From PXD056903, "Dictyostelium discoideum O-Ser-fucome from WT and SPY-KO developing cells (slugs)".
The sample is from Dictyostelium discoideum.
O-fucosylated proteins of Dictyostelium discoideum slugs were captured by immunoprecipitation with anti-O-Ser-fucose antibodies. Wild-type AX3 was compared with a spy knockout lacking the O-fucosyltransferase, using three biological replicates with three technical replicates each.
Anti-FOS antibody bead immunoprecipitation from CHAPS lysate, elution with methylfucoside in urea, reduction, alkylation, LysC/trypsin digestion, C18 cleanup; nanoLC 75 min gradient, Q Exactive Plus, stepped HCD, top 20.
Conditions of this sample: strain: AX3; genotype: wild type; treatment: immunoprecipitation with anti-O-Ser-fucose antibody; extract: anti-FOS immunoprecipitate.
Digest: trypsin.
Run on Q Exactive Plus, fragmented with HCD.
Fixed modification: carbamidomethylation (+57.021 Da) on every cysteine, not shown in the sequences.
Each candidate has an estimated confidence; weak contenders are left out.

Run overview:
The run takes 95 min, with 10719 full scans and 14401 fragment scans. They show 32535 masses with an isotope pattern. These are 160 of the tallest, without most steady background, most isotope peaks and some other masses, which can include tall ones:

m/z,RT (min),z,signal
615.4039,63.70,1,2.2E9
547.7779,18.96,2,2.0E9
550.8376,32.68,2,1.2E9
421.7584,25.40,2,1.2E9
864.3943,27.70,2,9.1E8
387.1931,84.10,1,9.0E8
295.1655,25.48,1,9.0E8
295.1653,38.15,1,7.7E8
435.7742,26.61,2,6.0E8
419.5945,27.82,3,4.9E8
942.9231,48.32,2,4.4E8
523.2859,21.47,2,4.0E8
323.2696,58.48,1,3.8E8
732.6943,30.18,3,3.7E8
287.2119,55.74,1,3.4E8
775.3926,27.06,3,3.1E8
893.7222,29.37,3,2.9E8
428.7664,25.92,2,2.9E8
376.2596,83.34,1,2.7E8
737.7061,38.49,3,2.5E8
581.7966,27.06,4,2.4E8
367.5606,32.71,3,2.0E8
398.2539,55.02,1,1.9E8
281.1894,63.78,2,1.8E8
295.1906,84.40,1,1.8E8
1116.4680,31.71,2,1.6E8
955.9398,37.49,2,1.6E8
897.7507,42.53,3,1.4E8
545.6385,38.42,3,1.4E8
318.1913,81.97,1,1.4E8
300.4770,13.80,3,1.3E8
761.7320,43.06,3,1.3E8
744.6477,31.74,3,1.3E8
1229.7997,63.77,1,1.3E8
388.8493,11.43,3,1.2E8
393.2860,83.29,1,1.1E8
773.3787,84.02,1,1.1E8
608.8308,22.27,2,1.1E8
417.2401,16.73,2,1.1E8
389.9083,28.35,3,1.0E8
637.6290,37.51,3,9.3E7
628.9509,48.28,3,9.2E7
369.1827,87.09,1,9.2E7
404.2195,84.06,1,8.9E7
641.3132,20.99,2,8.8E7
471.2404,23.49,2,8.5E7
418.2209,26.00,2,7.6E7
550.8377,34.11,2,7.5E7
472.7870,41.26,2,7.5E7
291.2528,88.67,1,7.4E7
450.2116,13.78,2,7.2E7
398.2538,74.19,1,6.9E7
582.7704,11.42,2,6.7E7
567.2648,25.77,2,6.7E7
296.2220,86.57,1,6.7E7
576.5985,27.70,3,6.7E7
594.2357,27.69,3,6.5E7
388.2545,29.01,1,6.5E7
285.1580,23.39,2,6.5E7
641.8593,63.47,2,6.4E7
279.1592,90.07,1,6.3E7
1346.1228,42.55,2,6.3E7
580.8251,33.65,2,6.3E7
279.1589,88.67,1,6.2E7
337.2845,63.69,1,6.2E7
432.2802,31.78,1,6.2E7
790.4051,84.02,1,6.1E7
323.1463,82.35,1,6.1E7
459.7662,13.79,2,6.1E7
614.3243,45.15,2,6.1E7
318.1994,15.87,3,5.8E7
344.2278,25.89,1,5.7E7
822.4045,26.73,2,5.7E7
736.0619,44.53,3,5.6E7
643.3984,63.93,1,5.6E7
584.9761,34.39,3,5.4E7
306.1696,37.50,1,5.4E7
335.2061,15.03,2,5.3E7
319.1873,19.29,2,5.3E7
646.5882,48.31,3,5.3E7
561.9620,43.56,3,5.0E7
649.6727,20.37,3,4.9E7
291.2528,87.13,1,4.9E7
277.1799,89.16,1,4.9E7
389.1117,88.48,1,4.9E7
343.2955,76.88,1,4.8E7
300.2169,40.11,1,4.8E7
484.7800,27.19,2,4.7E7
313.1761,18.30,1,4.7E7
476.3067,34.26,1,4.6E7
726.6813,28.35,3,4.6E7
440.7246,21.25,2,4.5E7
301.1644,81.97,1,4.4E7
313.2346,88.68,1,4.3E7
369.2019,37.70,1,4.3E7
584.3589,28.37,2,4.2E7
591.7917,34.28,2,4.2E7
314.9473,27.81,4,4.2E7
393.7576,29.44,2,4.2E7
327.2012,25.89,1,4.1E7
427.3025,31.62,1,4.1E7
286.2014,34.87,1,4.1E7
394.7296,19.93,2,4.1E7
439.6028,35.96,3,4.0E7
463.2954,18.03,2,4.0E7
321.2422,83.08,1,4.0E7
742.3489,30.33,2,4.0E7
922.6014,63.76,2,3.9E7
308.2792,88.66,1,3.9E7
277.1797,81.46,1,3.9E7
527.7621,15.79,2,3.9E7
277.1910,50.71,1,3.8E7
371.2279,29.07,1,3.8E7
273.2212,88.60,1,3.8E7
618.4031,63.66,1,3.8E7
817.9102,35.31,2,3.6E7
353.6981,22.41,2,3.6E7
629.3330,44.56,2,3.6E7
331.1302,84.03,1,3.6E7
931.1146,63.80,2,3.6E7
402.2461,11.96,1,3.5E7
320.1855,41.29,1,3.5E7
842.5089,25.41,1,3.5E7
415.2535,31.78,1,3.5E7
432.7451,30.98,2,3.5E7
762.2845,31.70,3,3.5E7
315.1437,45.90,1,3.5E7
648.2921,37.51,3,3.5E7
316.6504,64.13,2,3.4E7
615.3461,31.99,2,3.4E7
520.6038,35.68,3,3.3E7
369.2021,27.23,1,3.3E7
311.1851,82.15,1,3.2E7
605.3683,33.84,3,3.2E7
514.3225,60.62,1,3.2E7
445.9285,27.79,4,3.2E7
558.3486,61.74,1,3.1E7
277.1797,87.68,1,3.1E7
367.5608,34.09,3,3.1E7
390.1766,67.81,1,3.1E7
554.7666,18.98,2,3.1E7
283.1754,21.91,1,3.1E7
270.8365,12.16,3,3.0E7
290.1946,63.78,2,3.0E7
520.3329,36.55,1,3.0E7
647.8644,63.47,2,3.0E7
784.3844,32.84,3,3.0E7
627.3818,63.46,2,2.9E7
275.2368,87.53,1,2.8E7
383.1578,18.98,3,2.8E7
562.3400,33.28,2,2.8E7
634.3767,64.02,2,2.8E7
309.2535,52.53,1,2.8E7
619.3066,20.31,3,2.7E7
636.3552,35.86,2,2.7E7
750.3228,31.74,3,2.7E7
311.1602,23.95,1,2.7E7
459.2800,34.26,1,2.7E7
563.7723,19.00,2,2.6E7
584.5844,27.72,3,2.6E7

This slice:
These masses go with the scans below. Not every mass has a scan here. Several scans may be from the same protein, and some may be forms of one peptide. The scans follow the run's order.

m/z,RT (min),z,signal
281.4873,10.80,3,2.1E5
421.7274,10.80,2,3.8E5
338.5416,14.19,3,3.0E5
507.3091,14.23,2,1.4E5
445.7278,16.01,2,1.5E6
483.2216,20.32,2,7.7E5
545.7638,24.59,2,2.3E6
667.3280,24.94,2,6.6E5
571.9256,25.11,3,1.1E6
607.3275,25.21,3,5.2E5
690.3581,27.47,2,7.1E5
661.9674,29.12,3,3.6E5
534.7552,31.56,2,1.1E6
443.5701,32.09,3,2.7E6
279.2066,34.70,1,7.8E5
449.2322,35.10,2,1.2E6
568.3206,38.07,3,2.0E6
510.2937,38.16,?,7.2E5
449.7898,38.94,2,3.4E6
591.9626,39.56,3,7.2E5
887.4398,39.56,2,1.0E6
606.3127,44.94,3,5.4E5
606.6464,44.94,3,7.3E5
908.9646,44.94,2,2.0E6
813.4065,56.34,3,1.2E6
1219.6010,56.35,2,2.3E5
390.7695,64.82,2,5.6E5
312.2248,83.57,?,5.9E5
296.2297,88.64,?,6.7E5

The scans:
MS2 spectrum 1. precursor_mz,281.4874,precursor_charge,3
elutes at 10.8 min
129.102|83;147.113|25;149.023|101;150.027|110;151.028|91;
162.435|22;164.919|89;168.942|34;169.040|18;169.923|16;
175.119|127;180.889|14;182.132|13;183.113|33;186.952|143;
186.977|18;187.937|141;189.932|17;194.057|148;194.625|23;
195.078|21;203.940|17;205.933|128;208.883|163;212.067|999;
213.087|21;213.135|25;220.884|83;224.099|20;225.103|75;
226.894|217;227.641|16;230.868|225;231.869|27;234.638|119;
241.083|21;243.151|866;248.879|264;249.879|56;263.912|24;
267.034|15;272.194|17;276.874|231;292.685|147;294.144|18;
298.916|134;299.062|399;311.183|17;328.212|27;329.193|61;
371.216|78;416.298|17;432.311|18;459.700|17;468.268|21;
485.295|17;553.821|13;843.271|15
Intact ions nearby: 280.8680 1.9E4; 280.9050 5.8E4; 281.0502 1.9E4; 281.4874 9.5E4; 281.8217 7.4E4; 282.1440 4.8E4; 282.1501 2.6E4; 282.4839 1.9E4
Fragment assignments: 175.119 is y1; 194.625 is y3++; 485.295 is y4; 243.151 is y4++; 162.435 is y4+++; 292.685 is y5++; 371.216 is y3-NH3; 468.268 is y4-NH3; 234.638 is y4-NH3++; 241.083 is b2-H2O; 311.183 is internal PGR
Proposed sequence: EEVPGRR
Posterior probability: 0.95
Protein: V-type proton ATPase subunit B (vatB, Q76NU1)

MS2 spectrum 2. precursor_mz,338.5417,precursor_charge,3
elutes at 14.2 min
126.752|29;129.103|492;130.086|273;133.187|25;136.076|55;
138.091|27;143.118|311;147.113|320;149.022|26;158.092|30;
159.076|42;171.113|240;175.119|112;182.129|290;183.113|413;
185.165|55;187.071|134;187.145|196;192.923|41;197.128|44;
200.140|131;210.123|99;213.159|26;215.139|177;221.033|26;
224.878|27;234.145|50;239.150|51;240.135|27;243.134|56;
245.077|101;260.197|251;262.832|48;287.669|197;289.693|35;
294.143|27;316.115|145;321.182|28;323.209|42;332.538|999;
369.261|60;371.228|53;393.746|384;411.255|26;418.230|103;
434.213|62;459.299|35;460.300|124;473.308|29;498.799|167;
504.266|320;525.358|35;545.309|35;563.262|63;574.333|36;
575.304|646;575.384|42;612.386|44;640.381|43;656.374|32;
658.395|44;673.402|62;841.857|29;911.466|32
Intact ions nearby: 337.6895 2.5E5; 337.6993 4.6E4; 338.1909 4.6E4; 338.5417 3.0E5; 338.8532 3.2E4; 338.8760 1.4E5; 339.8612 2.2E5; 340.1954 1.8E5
Fragment assignments: 147.113 is y1; 234.145 is y2; 321.182 is y3; 418.230 is y4; 574.333 is y5; 287.669 is y5++; 673.402 is y6; 393.746 is y7++; 262.832 is y7+++; 129.103 is y1-H2O; 130.086 is y1-NH3; 656.374 is y6-NH3; 210.123 is b2-H2O; 323.209 is b3-H2O; 289.693 is b5-H2O++; 200.140 is a2; 332.538 is precursor-H2O+++; 369.261 is internal LVR
Proposed sequence: QVLVRPSSK
Posterior probability: 0.99
Protein: Small ribosomal subunit protein uS8 (rps15a, P46793)

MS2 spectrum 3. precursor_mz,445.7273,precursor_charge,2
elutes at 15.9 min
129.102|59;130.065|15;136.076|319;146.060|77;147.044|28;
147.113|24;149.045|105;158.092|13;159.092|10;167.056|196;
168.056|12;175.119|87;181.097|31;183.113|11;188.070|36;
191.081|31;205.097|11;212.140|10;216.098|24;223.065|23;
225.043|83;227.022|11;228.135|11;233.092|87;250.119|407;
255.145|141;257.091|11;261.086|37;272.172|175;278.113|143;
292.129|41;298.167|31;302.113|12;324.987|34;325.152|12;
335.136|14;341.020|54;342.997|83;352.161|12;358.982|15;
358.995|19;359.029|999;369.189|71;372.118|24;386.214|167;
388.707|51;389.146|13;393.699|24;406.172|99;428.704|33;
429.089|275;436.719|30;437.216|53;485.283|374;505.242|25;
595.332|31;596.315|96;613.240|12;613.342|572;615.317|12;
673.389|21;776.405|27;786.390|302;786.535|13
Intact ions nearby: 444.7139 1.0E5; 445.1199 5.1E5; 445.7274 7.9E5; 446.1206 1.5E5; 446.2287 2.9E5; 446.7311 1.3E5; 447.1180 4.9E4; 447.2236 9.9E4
Fragment assignments: 175.119 is y1; 272.172 is y2; 386.214 is y3; 485.283 is y4; 613.342 is y5; 776.405 is y6; 388.707 is y6++; 278.113 is b2; 406.172 is b3; 505.242 is b4; 158.092 is y1-NH3; 255.145 is y2-NH3; 369.189 is y3-NH3; 596.315 is y5-NH3; 261.086 is b2-NH3; 389.146 is b3-NH3; 250.119 is a2; 436.719 is precursor-H2O++; 437.216 is precursor-NH3++; 228.135 is internal QV; 292.129 is internal YQ; 136.076 is Y immonium
Proposed sequence: NYQVNPR
Posterior probability: 0.99
Protein: V-type proton ATPase subunit B (vatB, Q76NU1)

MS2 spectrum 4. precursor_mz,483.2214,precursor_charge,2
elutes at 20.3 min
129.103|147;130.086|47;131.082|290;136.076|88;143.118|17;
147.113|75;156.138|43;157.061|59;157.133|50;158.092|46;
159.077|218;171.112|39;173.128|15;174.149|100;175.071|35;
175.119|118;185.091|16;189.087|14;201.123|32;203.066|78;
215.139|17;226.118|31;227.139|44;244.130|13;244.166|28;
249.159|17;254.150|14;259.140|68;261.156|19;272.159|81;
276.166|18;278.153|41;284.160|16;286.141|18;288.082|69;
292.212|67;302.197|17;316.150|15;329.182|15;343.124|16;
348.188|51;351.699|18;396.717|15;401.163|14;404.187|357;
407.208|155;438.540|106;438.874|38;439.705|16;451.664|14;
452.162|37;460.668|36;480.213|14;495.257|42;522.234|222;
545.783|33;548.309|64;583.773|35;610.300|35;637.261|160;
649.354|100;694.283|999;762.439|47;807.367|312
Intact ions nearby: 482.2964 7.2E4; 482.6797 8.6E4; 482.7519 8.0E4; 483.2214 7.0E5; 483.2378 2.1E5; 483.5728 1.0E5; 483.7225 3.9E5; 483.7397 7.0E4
Fragment assignments: 175.119 is y1; 276.166 is y2; 407.208 is y3; 522.234 is y4; 637.261 is y5; 694.283 is y6; 807.367 is y7; 404.187 is y7++; 439.705 is y8++; 159.077 is b2; 272.159 is b3; 329.182 is b4; 158.092 is y1-NH3; 259.140 is y2-NH3; 254.150 is b3-H2O; 131.082 is a2; 244.166 is a3; 143.118 is internal IG-CO; 171.112 is internal IG; 286.141 is internal IGD; 288.082 is internal GDD
Proposed sequence: SAIGDDMTR
Posterior probability: 0.99
Protein: V-type proton ATPase subunit B (vatB, Q76NU1)

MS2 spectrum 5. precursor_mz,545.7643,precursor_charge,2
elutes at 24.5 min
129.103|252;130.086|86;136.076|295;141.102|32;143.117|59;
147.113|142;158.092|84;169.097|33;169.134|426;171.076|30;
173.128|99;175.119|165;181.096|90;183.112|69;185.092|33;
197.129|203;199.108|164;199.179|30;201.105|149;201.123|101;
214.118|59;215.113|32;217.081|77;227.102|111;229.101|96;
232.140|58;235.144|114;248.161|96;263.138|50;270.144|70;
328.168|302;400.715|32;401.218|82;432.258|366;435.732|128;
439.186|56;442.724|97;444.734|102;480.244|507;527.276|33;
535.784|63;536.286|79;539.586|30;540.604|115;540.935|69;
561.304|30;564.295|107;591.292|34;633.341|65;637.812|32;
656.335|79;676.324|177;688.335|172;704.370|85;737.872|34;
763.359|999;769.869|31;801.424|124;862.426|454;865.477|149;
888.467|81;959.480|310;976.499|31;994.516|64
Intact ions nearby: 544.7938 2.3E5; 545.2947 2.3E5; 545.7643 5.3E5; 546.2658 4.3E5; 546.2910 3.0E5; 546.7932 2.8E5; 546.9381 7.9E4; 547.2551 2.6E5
Fragment assignments: 175.119 is y1; 232.140 is y2; 432.258 is y4; 676.324 is y6; 763.359 is y7; 862.426 is y8; 959.480 is y9; 480.244 is y9++; 229.101 is b2; 328.168 is b3; 158.092 is y1-NH3; 215.113 is y2-NH3; 201.105 is a2; 169.134 is internal PV-CO; 173.128 is internal SL-CO; 183.112 is internal SL-H2O; 197.129 is internal PV; 201.123 is internal SL; 217.081 is internal SE
Proposed sequence: MPVSEDSLGR
Posterior probability: 0.99
Protein: V-type proton ATPase subunit B (vatB, Q76NU1)

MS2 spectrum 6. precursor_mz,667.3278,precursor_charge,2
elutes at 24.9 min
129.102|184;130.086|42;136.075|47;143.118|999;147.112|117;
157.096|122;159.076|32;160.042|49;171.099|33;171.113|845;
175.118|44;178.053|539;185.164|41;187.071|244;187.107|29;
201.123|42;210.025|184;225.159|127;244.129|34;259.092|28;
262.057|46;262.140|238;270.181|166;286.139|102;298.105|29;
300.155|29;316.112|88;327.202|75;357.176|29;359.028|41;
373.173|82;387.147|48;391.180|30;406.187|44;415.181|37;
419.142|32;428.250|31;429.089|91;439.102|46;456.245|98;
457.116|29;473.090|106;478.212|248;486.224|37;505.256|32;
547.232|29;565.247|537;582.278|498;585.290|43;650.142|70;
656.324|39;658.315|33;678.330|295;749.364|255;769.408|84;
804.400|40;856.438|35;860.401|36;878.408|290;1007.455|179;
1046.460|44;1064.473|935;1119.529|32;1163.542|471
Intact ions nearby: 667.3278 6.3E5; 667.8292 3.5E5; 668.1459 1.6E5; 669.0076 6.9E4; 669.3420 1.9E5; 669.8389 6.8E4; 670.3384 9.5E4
Fragment assignments: 147.112 is y1; 262.140 is y2; 391.180 is y3; 478.212 is y4; 565.247 is y5; 678.330 is y6; 749.364 is y7; 878.408 is y8; 1007.455 is y9; 1064.473 is y10; 1163.542 is y11; 582.278 is y11++; 171.113 is b2; 270.181 is b3; 327.202 is b4; 456.245 is b5; 585.290 is b6; 656.324 is b7; 769.408 is b8; 856.438 is b9; 129.102 is y1-H2O; 130.086 is y1-NH3; 244.129 is y2-H2O; 373.173 is y3-H2O; 547.232 is y5-H2O; 860.401 is y8-H2O; 1046.460 is y10-H2O; 143.118 is a2; 428.250 is a5; 658.315 is precursor-H2O++; 157.096 is internal VG; 159.076 is internal GE-CO; 187.071 is internal GE; 201.123 is internal LS; 259.092 is internal EE; 286.139 is internal VGE; 298.105 is internal GEE-H2O; 316.112 is internal GEE; 415.181 is internal VGEE; 419.142 is internal SSED
Proposed sequence: AVVGEEALSSEDK
Posterior probability: 0.99
Protein: V-type proton ATPase subunit B (vatB, Q76NU1)

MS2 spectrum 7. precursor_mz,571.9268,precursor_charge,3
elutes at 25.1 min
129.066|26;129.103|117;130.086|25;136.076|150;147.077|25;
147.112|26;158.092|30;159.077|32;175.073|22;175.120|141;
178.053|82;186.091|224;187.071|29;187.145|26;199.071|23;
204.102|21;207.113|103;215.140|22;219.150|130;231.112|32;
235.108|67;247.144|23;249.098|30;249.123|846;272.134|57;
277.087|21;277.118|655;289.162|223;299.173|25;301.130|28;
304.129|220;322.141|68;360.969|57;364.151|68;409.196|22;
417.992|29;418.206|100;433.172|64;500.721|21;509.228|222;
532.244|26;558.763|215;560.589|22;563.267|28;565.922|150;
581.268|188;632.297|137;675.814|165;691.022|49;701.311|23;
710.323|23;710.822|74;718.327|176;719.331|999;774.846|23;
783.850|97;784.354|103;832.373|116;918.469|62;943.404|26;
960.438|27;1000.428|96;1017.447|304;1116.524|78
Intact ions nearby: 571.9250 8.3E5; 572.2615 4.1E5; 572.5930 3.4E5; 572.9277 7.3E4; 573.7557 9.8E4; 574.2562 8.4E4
Fragment assignments: 175.120 is y1; 289.162 is y2; 418.206 is y3; 581.268 is y4; 718.327 is y5; 832.373 is y6; 960.438 is y7; 1017.447 is y8; 509.228 is y8++; 1116.524 is y9; 558.763 is y9++; 632.297 is y10++; 675.814 is y11++; 719.331 is y12++; 783.850 is y13++; 277.118 is b2; 364.151 is b3; 158.092 is y1-NH3; 272.134 is y2-NH3; 943.404 is y7-NH3; 1000.428 is y8-NH3; 500.721 is y8-NH3++; 710.323 is y12-H2O++; 710.822 is y12-NH3++; 774.846 is y13-H2O++; 433.172 is b4-H2O; 249.123 is a2; 565.922 is precursor-H2O+++; 147.077 is internal SS-CO; 175.073 is internal SS; 207.113 is internal SF-CO; 219.150 is internal FV-CO; 235.108 is internal SF; 247.144 is internal FV; 301.130 is internal HY; 304.129 is internal SSF-H2O; 322.141 is internal SSF; 136.076 is Y immonium; 784.354 is y13++ isotope
Proposed sequence: FESSFVGQNHYENR
Posterior probability: 0.99
Protein: V-type proton ATPase subunit B (vatB, Q76NU1)

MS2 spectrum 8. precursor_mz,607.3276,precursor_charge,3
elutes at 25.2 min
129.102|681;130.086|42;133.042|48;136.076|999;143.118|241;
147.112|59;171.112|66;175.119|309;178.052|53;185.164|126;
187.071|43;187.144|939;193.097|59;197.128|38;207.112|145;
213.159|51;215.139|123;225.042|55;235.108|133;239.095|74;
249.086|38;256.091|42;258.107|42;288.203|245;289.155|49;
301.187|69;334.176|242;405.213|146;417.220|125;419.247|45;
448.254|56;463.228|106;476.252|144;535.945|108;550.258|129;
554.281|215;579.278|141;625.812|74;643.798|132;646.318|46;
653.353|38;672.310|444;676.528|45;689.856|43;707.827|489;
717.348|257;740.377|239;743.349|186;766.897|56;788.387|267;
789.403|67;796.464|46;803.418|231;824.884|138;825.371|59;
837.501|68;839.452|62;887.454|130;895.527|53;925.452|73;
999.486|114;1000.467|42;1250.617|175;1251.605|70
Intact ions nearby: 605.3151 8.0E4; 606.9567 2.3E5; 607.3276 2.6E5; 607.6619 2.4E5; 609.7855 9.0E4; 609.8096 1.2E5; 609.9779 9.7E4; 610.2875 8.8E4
Fragment assignments: 175.119 is y1; 288.203 is y2; 646.318 is y5; 717.348 is y6; 788.387 is y7; 925.452 is y8; 463.228 is y8++; 1250.617 is y11; 625.812 is y11++; 689.856 is y12++; 803.418 is y15++; 215.139 is b2; 796.464 is b8; 895.527 is b9; 766.897 is b15++; 197.128 is b2-H2O; 187.144 is a2
Proposed sequence: TLGGLKPEVHAANDEIR
Posterior probability: 0.99
Protein: Cystatin-A1 (cpiA, Q65YR8)
Likely co-fragmented peptide: GLYAAGESACVSVHGANR (3+), giving 171.112 is b2; 334.176 is b3; 405.213 is b4; 417.220 is y4; 476.252 is b5; 554.281 is y5; 653.353 is y6; 740.377 is y7; 839.452 is y8; 999.486 is y9

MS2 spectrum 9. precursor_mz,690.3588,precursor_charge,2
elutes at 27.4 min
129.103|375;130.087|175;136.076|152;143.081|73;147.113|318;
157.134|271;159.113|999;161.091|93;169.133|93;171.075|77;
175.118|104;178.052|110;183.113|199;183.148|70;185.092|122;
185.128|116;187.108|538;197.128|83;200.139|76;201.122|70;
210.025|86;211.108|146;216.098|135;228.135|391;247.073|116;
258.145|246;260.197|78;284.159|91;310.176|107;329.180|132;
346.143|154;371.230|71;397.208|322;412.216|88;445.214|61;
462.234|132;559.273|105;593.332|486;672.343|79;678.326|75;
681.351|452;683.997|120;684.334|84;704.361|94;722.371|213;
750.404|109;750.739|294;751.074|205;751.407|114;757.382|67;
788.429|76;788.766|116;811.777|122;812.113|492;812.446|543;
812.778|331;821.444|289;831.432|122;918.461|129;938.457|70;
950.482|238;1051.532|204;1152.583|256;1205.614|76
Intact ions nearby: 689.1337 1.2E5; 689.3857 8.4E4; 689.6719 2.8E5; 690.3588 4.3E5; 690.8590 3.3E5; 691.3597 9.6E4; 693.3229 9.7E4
Fragment assignments: 147.113 is y1; 310.176 is y2; 397.208 is y3; 593.332 is y5; 722.371 is y6; 821.444 is y7; 950.482 is y8; 1051.532 is y9; 1152.583 is y10; 228.135 is b2; 329.180 is b3; 559.273 is b5; 129.103 is y1-H2O; 130.087 is y1-NH3; 704.361 is y6-H2O; 211.108 is b2-NH3; 412.216 is b4-H2O; 200.139 is a2; 681.351 is precursor-H2O++; 284.159 is internal PVS; 136.076 is Y immonium
Proposed sequence: LNTTEVEPVSYK
Posterior probability: 0.99
Protein: Cystatin-A1 (cpiA, Q65YR8)

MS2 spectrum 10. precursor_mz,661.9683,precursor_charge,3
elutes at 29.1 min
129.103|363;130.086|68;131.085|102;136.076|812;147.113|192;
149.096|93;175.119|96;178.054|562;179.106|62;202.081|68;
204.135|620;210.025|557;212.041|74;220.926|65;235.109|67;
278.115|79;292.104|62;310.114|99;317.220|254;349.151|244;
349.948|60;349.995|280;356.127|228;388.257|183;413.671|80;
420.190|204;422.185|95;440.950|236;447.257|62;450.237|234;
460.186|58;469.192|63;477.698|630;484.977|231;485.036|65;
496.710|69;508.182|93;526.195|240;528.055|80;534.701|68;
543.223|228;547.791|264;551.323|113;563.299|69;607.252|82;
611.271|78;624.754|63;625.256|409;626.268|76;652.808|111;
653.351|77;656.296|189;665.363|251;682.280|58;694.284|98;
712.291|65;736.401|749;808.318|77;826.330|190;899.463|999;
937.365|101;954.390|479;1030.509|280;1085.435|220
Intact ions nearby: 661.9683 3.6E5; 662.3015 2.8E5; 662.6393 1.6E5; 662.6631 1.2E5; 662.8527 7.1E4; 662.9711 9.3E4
Fragment assignments: 147.113 is y1; 204.135 is y2; 317.220 is y3; 388.257 is y4; 551.323 is y5; 665.363 is y6; 736.401 is y7; 899.463 is y8; 450.237 is y8++; 1030.509 is y9; 310.114 is b3; 526.195 is b5; 625.256 is b6; 712.291 is b7; 826.330 is b8; 413.671 is b8++; 954.390 is b9; 477.698 is b9++; 1085.435 is b10; 543.223 is b10++; 624.754 is b11++; 129.103 is y1-H2O; 130.086 is y1-NH3; 292.104 is b3-H2O; 508.182 is b5-H2O; 607.252 is b6-H2O; 694.284 is b7-H2O; 808.318 is b8-H2O; 937.365 is b9-NH3; 469.192 is b9-NH3++; 534.701 is b10-NH3++; 656.296 is precursor-NH3+++; 202.081 is internal SN; 235.109 is internal YA; 278.115 is internal NY; 349.151 is internal YAN; 420.190 is internal ANYA; 136.076 is Y immonium
Proposed sequence: GDHSEVSNQMYANYAIGK
Posterior probability: 0.99
Protein: V-type proton ATPase subunit B (vatB, Q76NU1)

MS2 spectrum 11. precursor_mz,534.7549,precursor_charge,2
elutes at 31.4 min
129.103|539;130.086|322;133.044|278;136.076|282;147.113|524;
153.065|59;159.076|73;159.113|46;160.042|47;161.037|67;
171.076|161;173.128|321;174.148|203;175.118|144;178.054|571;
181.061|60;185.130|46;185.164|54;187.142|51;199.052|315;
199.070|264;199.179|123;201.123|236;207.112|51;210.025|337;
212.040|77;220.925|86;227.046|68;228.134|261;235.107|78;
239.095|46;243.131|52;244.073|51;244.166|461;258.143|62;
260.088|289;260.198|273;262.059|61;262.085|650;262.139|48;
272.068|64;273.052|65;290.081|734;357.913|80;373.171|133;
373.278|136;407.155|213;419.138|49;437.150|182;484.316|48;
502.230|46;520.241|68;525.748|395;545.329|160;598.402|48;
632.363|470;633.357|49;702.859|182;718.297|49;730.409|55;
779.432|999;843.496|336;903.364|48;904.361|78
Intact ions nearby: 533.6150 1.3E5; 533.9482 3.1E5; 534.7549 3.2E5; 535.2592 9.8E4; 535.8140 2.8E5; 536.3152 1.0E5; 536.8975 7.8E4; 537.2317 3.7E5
Fragment assignments: 147.113 is y1; 260.198 is y2; 373.278 is y3; 545.329 is y5; 632.363 is y6; 779.432 is y7; 290.081 is b2; 437.150 is b3; 129.103 is y1-H2O; 130.086 is y1-NH3; 272.068 is b2-H2O; 419.138 is b3-H2O; 133.044 is a1; 262.085 is a2; 525.748 is precursor-H2O++; 207.112 is internal FS-CO; 235.107 is internal FS; 260.088 is internal SGD; 373.171 is internal SGDI; 407.155 is internal FSGD
Proposed sequence: CEFSGDILK
Posterior probability: 0.99
Protein: V-type proton ATPase subunit B (vatB, Q76NU1)

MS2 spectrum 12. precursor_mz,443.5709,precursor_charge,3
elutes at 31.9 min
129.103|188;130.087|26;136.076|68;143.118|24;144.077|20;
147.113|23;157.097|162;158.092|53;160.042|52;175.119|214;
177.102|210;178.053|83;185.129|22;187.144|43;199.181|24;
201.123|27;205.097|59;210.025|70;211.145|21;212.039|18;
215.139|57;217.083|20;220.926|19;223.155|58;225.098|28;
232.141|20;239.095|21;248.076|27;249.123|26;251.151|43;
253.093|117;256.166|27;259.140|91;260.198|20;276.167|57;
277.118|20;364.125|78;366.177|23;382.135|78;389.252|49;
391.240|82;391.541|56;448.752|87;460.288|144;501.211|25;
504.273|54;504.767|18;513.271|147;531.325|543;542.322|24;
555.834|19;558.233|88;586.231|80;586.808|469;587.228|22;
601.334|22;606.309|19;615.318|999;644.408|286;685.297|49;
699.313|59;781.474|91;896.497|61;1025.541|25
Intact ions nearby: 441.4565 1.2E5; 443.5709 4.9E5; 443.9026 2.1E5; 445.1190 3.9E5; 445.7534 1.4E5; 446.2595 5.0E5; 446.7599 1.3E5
Fragment assignments: 175.119 is y1; 276.167 is y2; 389.252 is y3; 460.288 is y4; 531.325 is y5; 644.408 is y6; 781.474 is y7; 391.240 is y7++; 896.497 is y8; 448.752 is y8++; 1025.541 is y9; 513.271 is y9++; 586.808 is y10++; 391.541 is y10+++; 615.318 is y11++; 157.097 is b2; 685.297 is b6; 158.092 is y1-NH3; 259.140 is y2-NH3; 504.273 is y9-H2O++; 606.309 is y11-H2O++; 129.103 is a2; 177.102 is internal GF-CO; 185.129 is internal IA; 187.144 is internal IT-CO; 205.097 is internal GF; 215.139 is internal IT; 223.155 is internal HI-CO; 225.098 is internal DH-CO; 249.123 is internal FE-CO; 251.151 is internal HI; 253.093 is internal DH; 256.166 is internal IAA; 277.118 is internal FE; 364.125 is internal EDH-H2O; 366.177 is internal DHI; 382.135 is internal EDH
Proposed sequence: VGFEDHIAAITR
Posterior probability: 0.99
Protein: V-type proton ATPase subunit B (vatB, Q76NU1)

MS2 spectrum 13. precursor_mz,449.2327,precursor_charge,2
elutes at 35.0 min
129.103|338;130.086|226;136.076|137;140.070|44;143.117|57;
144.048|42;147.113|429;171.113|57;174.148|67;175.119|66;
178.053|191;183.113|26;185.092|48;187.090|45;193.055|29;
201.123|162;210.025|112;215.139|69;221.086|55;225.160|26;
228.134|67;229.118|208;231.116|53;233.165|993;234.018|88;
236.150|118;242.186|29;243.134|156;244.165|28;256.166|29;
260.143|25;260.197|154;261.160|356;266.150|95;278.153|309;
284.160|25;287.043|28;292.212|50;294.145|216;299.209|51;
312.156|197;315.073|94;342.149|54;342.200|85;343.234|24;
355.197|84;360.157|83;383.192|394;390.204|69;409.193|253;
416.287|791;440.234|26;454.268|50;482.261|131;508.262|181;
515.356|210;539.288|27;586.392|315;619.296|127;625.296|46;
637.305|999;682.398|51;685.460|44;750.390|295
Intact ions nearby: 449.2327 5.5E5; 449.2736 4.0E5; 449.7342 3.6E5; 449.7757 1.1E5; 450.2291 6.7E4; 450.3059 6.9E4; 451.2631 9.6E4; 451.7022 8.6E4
Fragment assignments: 147.113 is y1; 278.153 is y2; 409.193 is y3; 508.262 is y4; 637.305 is y5; 750.390 is y6; 261.160 is b2; 390.204 is b3; 129.103 is y1-H2O; 130.086 is y1-NH3; 260.143 is y2-H2O; 619.296 is y5-H2O; 233.165 is a2; 201.123 is internal EV-CO; 215.139 is internal LE-CO; 229.118 is internal EV; 231.116 is internal VM; 243.134 is internal LE; 342.149 is internal EVM-H2O; 342.200 is internal LEV; 360.157 is internal EVM
Proposed sequence: FLEVMMK
Posterior probability: 0.99
Protein: Small ribosomal subunit protein uS8 (rps15a, P46793)

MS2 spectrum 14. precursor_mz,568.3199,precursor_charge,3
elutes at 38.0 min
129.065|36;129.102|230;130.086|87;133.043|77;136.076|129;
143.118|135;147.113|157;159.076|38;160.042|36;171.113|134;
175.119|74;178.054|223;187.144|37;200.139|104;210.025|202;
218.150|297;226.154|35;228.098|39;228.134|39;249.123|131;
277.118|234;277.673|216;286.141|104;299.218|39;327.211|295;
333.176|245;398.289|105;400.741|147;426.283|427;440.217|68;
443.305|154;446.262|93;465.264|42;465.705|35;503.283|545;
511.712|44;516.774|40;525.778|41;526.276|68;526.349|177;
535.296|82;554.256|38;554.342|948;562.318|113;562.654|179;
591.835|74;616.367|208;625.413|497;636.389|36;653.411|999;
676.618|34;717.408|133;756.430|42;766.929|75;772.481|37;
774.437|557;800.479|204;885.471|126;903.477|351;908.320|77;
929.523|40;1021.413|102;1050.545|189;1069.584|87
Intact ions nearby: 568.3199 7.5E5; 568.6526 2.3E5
Fragment assignments: 147.113 is y1; 218.150 is y2; 333.176 is y3; 446.262 is y4; 503.283 is y5; 616.367 is y6; 717.408 is y7; 774.437 is y8; 903.477 is y9; 1050.545 is y10; 525.778 is y10++; 327.211 is b3; 426.283 is b4; 554.342 is b5; 277.673 is b5++; 653.411 is b6; 800.479 is b7; 400.741 is b7++; 929.523 is b8; 465.264 is b8++; 129.102 is y1-H2O; 130.086 is y1-NH3; 200.139 is y2-H2O; 756.430 is y8-H2O; 885.471 is y9-H2O; 516.774 is y10-H2O++; 636.389 is b6-NH3; 1069.584 is b10-H2O; 535.296 is b10-H2O++; 591.835 is b11-H2O++; 299.218 is a3; 398.289 is a4; 526.349 is a5; 625.413 is a6; 772.481 is a7; 562.318 is precursor-H2O+++; 143.118 is internal AV-CO; 159.076 is internal GT; 171.113 is internal AV; 228.134 is internal VQ; 249.123 is internal FE-CO; 277.118 is internal FE; 286.141 is internal GID; 562.654 is precursor-H2O+++ isotope
Proposed sequence: RAVVQVFEGTIGIDAK
Posterior probability: 0.99
Protein: V-type proton ATPase subunit B (vatB, Q76NU1)

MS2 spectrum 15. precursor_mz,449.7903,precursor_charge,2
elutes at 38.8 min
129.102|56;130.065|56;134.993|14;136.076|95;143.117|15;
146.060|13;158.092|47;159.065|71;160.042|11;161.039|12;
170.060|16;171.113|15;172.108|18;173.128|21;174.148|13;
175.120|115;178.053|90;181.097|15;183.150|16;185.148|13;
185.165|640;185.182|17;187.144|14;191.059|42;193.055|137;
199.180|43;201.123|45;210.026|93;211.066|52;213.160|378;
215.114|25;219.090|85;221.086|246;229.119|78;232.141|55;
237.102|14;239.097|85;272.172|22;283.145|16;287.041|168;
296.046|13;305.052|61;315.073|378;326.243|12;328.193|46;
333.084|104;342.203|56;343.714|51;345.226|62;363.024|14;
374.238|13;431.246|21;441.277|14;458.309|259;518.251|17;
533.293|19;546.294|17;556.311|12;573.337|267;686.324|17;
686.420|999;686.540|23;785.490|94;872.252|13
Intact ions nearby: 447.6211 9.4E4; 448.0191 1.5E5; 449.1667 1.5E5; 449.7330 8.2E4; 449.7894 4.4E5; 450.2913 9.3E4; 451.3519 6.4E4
Fragment assignments: 175.120 is y1; 232.141 is y2; 345.226 is y3; 458.309 is y4; 573.337 is y5; 686.420 is y6; 343.714 is y6++; 785.490 is y7; 213.160 is b2; 326.243 is b3; 158.092 is y1-NH3; 215.114 is y2-NH3; 556.311 is y5-NH3; 185.165 is a2; 143.117 is internal IG-CO; 171.113 is internal IG; 201.123 is internal ID-CO; 229.119 is internal ID; 342.203 is internal IDL
Proposed sequence: IVIDLIGR
Posterior probability: 0.99
Protein: Small ribosomal subunit protein uS8 (rps15a, P46793)

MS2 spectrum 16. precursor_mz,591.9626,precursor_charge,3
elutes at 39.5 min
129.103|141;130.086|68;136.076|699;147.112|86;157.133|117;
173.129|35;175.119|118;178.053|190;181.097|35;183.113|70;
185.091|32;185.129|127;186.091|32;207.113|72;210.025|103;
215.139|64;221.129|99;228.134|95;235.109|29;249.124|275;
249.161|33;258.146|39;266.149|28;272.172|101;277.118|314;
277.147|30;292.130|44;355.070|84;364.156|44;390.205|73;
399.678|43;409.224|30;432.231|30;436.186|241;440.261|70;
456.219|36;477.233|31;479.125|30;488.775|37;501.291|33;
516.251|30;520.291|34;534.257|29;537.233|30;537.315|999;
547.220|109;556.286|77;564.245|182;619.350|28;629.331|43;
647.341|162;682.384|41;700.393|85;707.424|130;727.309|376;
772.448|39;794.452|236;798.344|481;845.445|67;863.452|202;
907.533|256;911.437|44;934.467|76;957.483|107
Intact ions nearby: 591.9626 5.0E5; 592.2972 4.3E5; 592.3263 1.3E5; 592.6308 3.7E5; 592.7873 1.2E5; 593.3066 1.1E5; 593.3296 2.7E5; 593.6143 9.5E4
Fragment assignments: 147.112 is y1; 436.186 is y3; 564.245 is y4; 727.309 is y5; 364.156 is y5++; 798.344 is y6; 399.678 is y6++; 911.437 is y7; 456.219 is y7++; 185.129 is b2; 700.393 is b7; 863.452 is b8; 129.103 is y1-H2O; 130.086 is y1-NH3; 258.146 is y2-H2O; 547.220 is y4-NH3; 682.384 is b7-H2O; 845.445 is b8-H2O; 157.133 is a2; 477.233 is internal AEYL; 136.076 is Y immonium
Proposed sequence: LALTTAEYLAYQCEK
Posterior probability: 0.99
Protein: V-type proton ATPase subunit B (vatB, Q76NU1)

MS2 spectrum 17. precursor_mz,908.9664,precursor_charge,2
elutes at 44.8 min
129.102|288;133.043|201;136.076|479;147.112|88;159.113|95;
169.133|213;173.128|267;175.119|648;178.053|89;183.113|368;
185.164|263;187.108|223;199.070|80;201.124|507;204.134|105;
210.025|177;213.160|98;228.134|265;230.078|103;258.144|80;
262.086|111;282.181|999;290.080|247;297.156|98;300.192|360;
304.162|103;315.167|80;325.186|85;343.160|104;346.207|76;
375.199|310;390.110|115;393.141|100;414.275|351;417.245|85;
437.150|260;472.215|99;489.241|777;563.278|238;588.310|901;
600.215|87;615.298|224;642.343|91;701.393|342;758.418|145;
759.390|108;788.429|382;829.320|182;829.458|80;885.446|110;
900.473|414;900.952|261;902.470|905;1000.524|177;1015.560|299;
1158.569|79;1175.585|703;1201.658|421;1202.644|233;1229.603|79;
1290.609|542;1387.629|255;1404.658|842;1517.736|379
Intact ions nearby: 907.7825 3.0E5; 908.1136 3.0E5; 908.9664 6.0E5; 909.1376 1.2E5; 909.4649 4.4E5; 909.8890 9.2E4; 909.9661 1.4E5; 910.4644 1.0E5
Fragment assignments: 175.119 is y1; 304.162 is y2; 375.199 is y3; 489.241 is y4; 588.310 is y5; 701.393 is y6; 788.429 is y7; 902.470 is y8; 1015.560 is y9; 1175.585 is y10; 1290.609 is y11; 1404.658 is y12; 1517.736 is y13; 201.124 is b2; 300.192 is b3; 642.343 is b6; 472.215 is y4-NH3; 885.446 is y8-NH3; 1158.569 is y10-NH3; 1387.629 is y12-NH3; 183.113 is b2-H2O; 282.181 is b3-H2O; 173.128 is a2; 159.113 is internal SV-CO; 185.164 is internal VL-CO; 187.108 is internal SV; 213.160 is internal VL; 228.134 is internal LN; 230.078 is internal ND; 297.156 is internal LNS-H2O; 315.167 is internal LNS; 343.160 is internal LND; 390.110 is internal NDC; 133.043 is C(cam) immonium
Proposed sequence: ISVLNDCLNSIVNAER
Posterior probability: 0.99
Protein: Small ribosomal subunit protein uS8 (rps15a, P46793)

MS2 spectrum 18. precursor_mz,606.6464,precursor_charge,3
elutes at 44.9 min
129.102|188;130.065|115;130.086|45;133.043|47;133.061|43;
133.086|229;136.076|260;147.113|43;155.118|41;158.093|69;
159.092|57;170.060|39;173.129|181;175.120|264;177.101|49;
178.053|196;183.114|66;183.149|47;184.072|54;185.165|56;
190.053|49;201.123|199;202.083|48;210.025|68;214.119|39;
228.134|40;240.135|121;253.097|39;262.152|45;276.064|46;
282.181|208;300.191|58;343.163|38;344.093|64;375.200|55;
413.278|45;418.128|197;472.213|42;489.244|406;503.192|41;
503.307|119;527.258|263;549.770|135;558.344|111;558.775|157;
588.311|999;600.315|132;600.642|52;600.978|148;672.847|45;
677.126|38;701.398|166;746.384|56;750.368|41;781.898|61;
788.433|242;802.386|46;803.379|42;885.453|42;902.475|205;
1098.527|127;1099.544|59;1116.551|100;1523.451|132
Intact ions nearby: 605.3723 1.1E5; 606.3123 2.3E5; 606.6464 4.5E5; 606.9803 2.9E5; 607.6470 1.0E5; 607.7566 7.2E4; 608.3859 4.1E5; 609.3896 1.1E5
Fragment assignments: 175.120 is y1; 375.200 is y3; 489.244 is y4; 588.311 is y5; 701.398 is y6; 788.433 is y7; 902.475 is y8; 201.123 is b2; 300.191 is b3; 413.278 is b4; 802.386 is b7; 1116.551 is b10; 158.093 is y1-NH3; 472.213 is y4-NH3; 885.453 is y8-NH3; 750.368 is y13-H2O++; 183.114 is b2-H2O; 282.181 is b3-H2O; 1098.527 is b10-H2O; 173.129 is a2; 600.315 is precursor-H2O+++; 600.642 is precursor-NH3+++; 184.072 is internal NS-H2O; 202.083 is internal NS; 214.119 is internal VN; 228.134 is internal LN; 276.064 is internal DC; 343.163 is internal LND; 503.192 is internal LNDC; 133.043 is C(cam) immonium; 600.978 is precursor-NH3+++ isotope
Proposed sequence: ISVLNDCLNSIVNAER picked at isotope +1
Posterior probability: 0.99
Protein: Small ribosomal subunit protein uS8 (rps15a, P46793)

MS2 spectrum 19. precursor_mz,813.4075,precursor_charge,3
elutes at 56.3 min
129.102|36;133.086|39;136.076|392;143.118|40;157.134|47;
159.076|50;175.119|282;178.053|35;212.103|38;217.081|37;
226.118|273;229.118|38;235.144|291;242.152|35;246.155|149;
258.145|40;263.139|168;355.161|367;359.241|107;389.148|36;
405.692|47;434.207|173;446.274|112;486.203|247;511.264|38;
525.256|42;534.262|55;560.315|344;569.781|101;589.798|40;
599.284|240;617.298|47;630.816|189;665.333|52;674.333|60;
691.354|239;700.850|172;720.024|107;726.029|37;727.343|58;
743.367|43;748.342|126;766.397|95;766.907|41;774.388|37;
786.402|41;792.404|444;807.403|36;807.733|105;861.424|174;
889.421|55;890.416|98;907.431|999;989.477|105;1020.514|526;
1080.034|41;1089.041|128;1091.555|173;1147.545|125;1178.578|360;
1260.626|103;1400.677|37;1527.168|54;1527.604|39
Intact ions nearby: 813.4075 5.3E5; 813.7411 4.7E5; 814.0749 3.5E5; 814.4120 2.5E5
Fragment assignments: 175.119 is y1; 246.155 is y2; 359.241 is y3; 446.274 is y4; 560.315 is y5; 691.354 is y6; 792.404 is y7; 907.431 is y8; 1020.514 is y9; 1091.555 is y10; 1178.578 is y11; 589.798 is y11++; 726.029 is y20+++; 263.139 is b2; 617.298 is b5; 748.342 is b6; 861.424 is b7; 989.477 is b8; 1147.545 is b10; 1260.626 is b11; 674.333 is y6-NH3; 774.388 is y7-H2O; 889.421 is y8-H2O; 890.416 is y8-NH3; 1080.034 is y20-NH3++; 599.284 is b5-H2O; 1400.677 is b13-H2O; 235.144 is a2; 807.403 is precursor-H2O+++; 807.733 is precursor-NH3+++; 159.076 is internal TG; 217.081 is internal DT; 226.118 is internal PQ; 229.118 is internal ID; 242.152 is internal IQ; 258.145 is internal GIS; 355.161 is internal PQE; 389.148 is internal QEM; 486.203 is internal PQEM; 727.343 is internal PQEMIQ; 136.076 is Y immonium
Proposed sequence: VYPQEMIQTGISAIDTMNSIAR
Posterior probability: 0.99
Protein: V-type proton ATPase subunit B (vatB, Q76NU1)

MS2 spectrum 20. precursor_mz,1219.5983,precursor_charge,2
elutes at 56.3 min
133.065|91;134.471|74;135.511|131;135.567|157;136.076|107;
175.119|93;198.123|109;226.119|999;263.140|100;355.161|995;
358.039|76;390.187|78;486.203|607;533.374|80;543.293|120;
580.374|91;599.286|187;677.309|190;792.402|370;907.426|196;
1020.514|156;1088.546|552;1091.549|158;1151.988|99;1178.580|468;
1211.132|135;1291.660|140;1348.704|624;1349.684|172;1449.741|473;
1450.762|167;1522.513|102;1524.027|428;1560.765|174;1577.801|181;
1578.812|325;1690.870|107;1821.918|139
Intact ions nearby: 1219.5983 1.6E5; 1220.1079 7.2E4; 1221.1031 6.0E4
Same neutral mass as scan 19, at another charge and at about the same time. Shared peaks include that scan's b2, y1, y7, y8, y9, y10 and y11.
Fragment assignments: 175.119 is y1; 792.402 is y7; 907.426 is y8; 1020.514 is y9; 1091.549 is y10; 1178.580 is y11; 1291.660 is y12; 1348.704 is y13; 1449.741 is y14; 1577.801 is y15; 1690.870 is y16; 1821.918 is y17; 1088.546 is y20++; 263.140 is b2; 543.293 is y5-NH3; 1560.765 is y15-NH3; 599.286 is b5-H2O; 198.123 is internal PQ-CO; 226.119 is internal PQ; 355.161 is internal PQE; 486.203 is internal PQEM; 136.076 is Y immonium; 1578.812 is y15 isotope
Proposed sequence: VYPQEMIQTGISAIDTMNSIAR
Posterior probability: 0.90
Protein: V-type proton ATPase subunit B (vatB, Q76NU1)

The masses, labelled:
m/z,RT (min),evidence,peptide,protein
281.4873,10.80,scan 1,EEVPGRR,vatB
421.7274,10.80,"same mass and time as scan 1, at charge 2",EEVPGRR,vatB
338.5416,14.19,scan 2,QVLVRPSSK,rps15a
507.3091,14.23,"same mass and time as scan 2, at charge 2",QVLVRPSSK,rps15a
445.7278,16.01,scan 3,NYQVNPR,vatB
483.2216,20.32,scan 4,SAIGDDMTR,vatB
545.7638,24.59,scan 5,MPVSEDSLGR,vatB
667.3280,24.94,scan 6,AVVGEEALSSEDK,vatB
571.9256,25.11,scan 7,FESSFVGQNHYENR,vatB
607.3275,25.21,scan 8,TLGGLKPEVHAANDEIR,cpiA
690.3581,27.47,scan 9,LNTTEVEPVSYK,cpiA
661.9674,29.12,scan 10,GDHSEVSNQMYANYAIGK,vatB
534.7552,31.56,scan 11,CEFSGDILK,vatB
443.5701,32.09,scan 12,VGFEDHIAAITR,vatB
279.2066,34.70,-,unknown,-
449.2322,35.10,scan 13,FLEVMMK,rps15a
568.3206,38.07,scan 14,RAVVQVFEGTIGIDAK,vatB
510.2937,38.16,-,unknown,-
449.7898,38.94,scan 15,IVIDLIGR,rps15a
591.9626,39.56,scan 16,LALTTAEYLAYQCEK,vatB
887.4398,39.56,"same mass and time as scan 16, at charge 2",LALTTAEYLAYQCEK,vatB
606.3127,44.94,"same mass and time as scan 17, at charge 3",ISVLNDCLNSIVNAER,rps15a
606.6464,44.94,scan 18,ISVLNDCLNSIVNAER picked at isotope +1,rps15a
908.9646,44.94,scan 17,ISVLNDCLNSIVNAER,rps15a
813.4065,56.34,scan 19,VYPQEMIQTGISAIDTMNSIAR,vatB
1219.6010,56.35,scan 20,VYPQEMIQTGISAIDTMNSIAR,vatB
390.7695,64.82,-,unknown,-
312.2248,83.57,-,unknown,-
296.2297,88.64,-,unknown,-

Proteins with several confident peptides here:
- Scans 1, 3, 4, 5, 6, 7, 10, 11, 12, 14, 16, 19 and 20: 12 peptides of V-type proton ATPase subunit B (vatB, Q76NU1). These scans cover residues 2-20, 69-84, 88-106, 140-161, 254-268, 292-298, 381-407, 414-426 and 435-448 of its 493 residues.
- Scans 2, 13, 15, 17 and 18: 4 peptides of Small ribosomal subunit protein uS8 (rps15a, P46793). These scans cover residues 4-19, 24-32, 37-43 and 61-68 of its 130 residues.
- Scans 8 and 9: 2 peptides of Cystatin-A1 (cpiA, Q65YR8). These scans cover residues 2-18 and 32-43 of its 94 residues.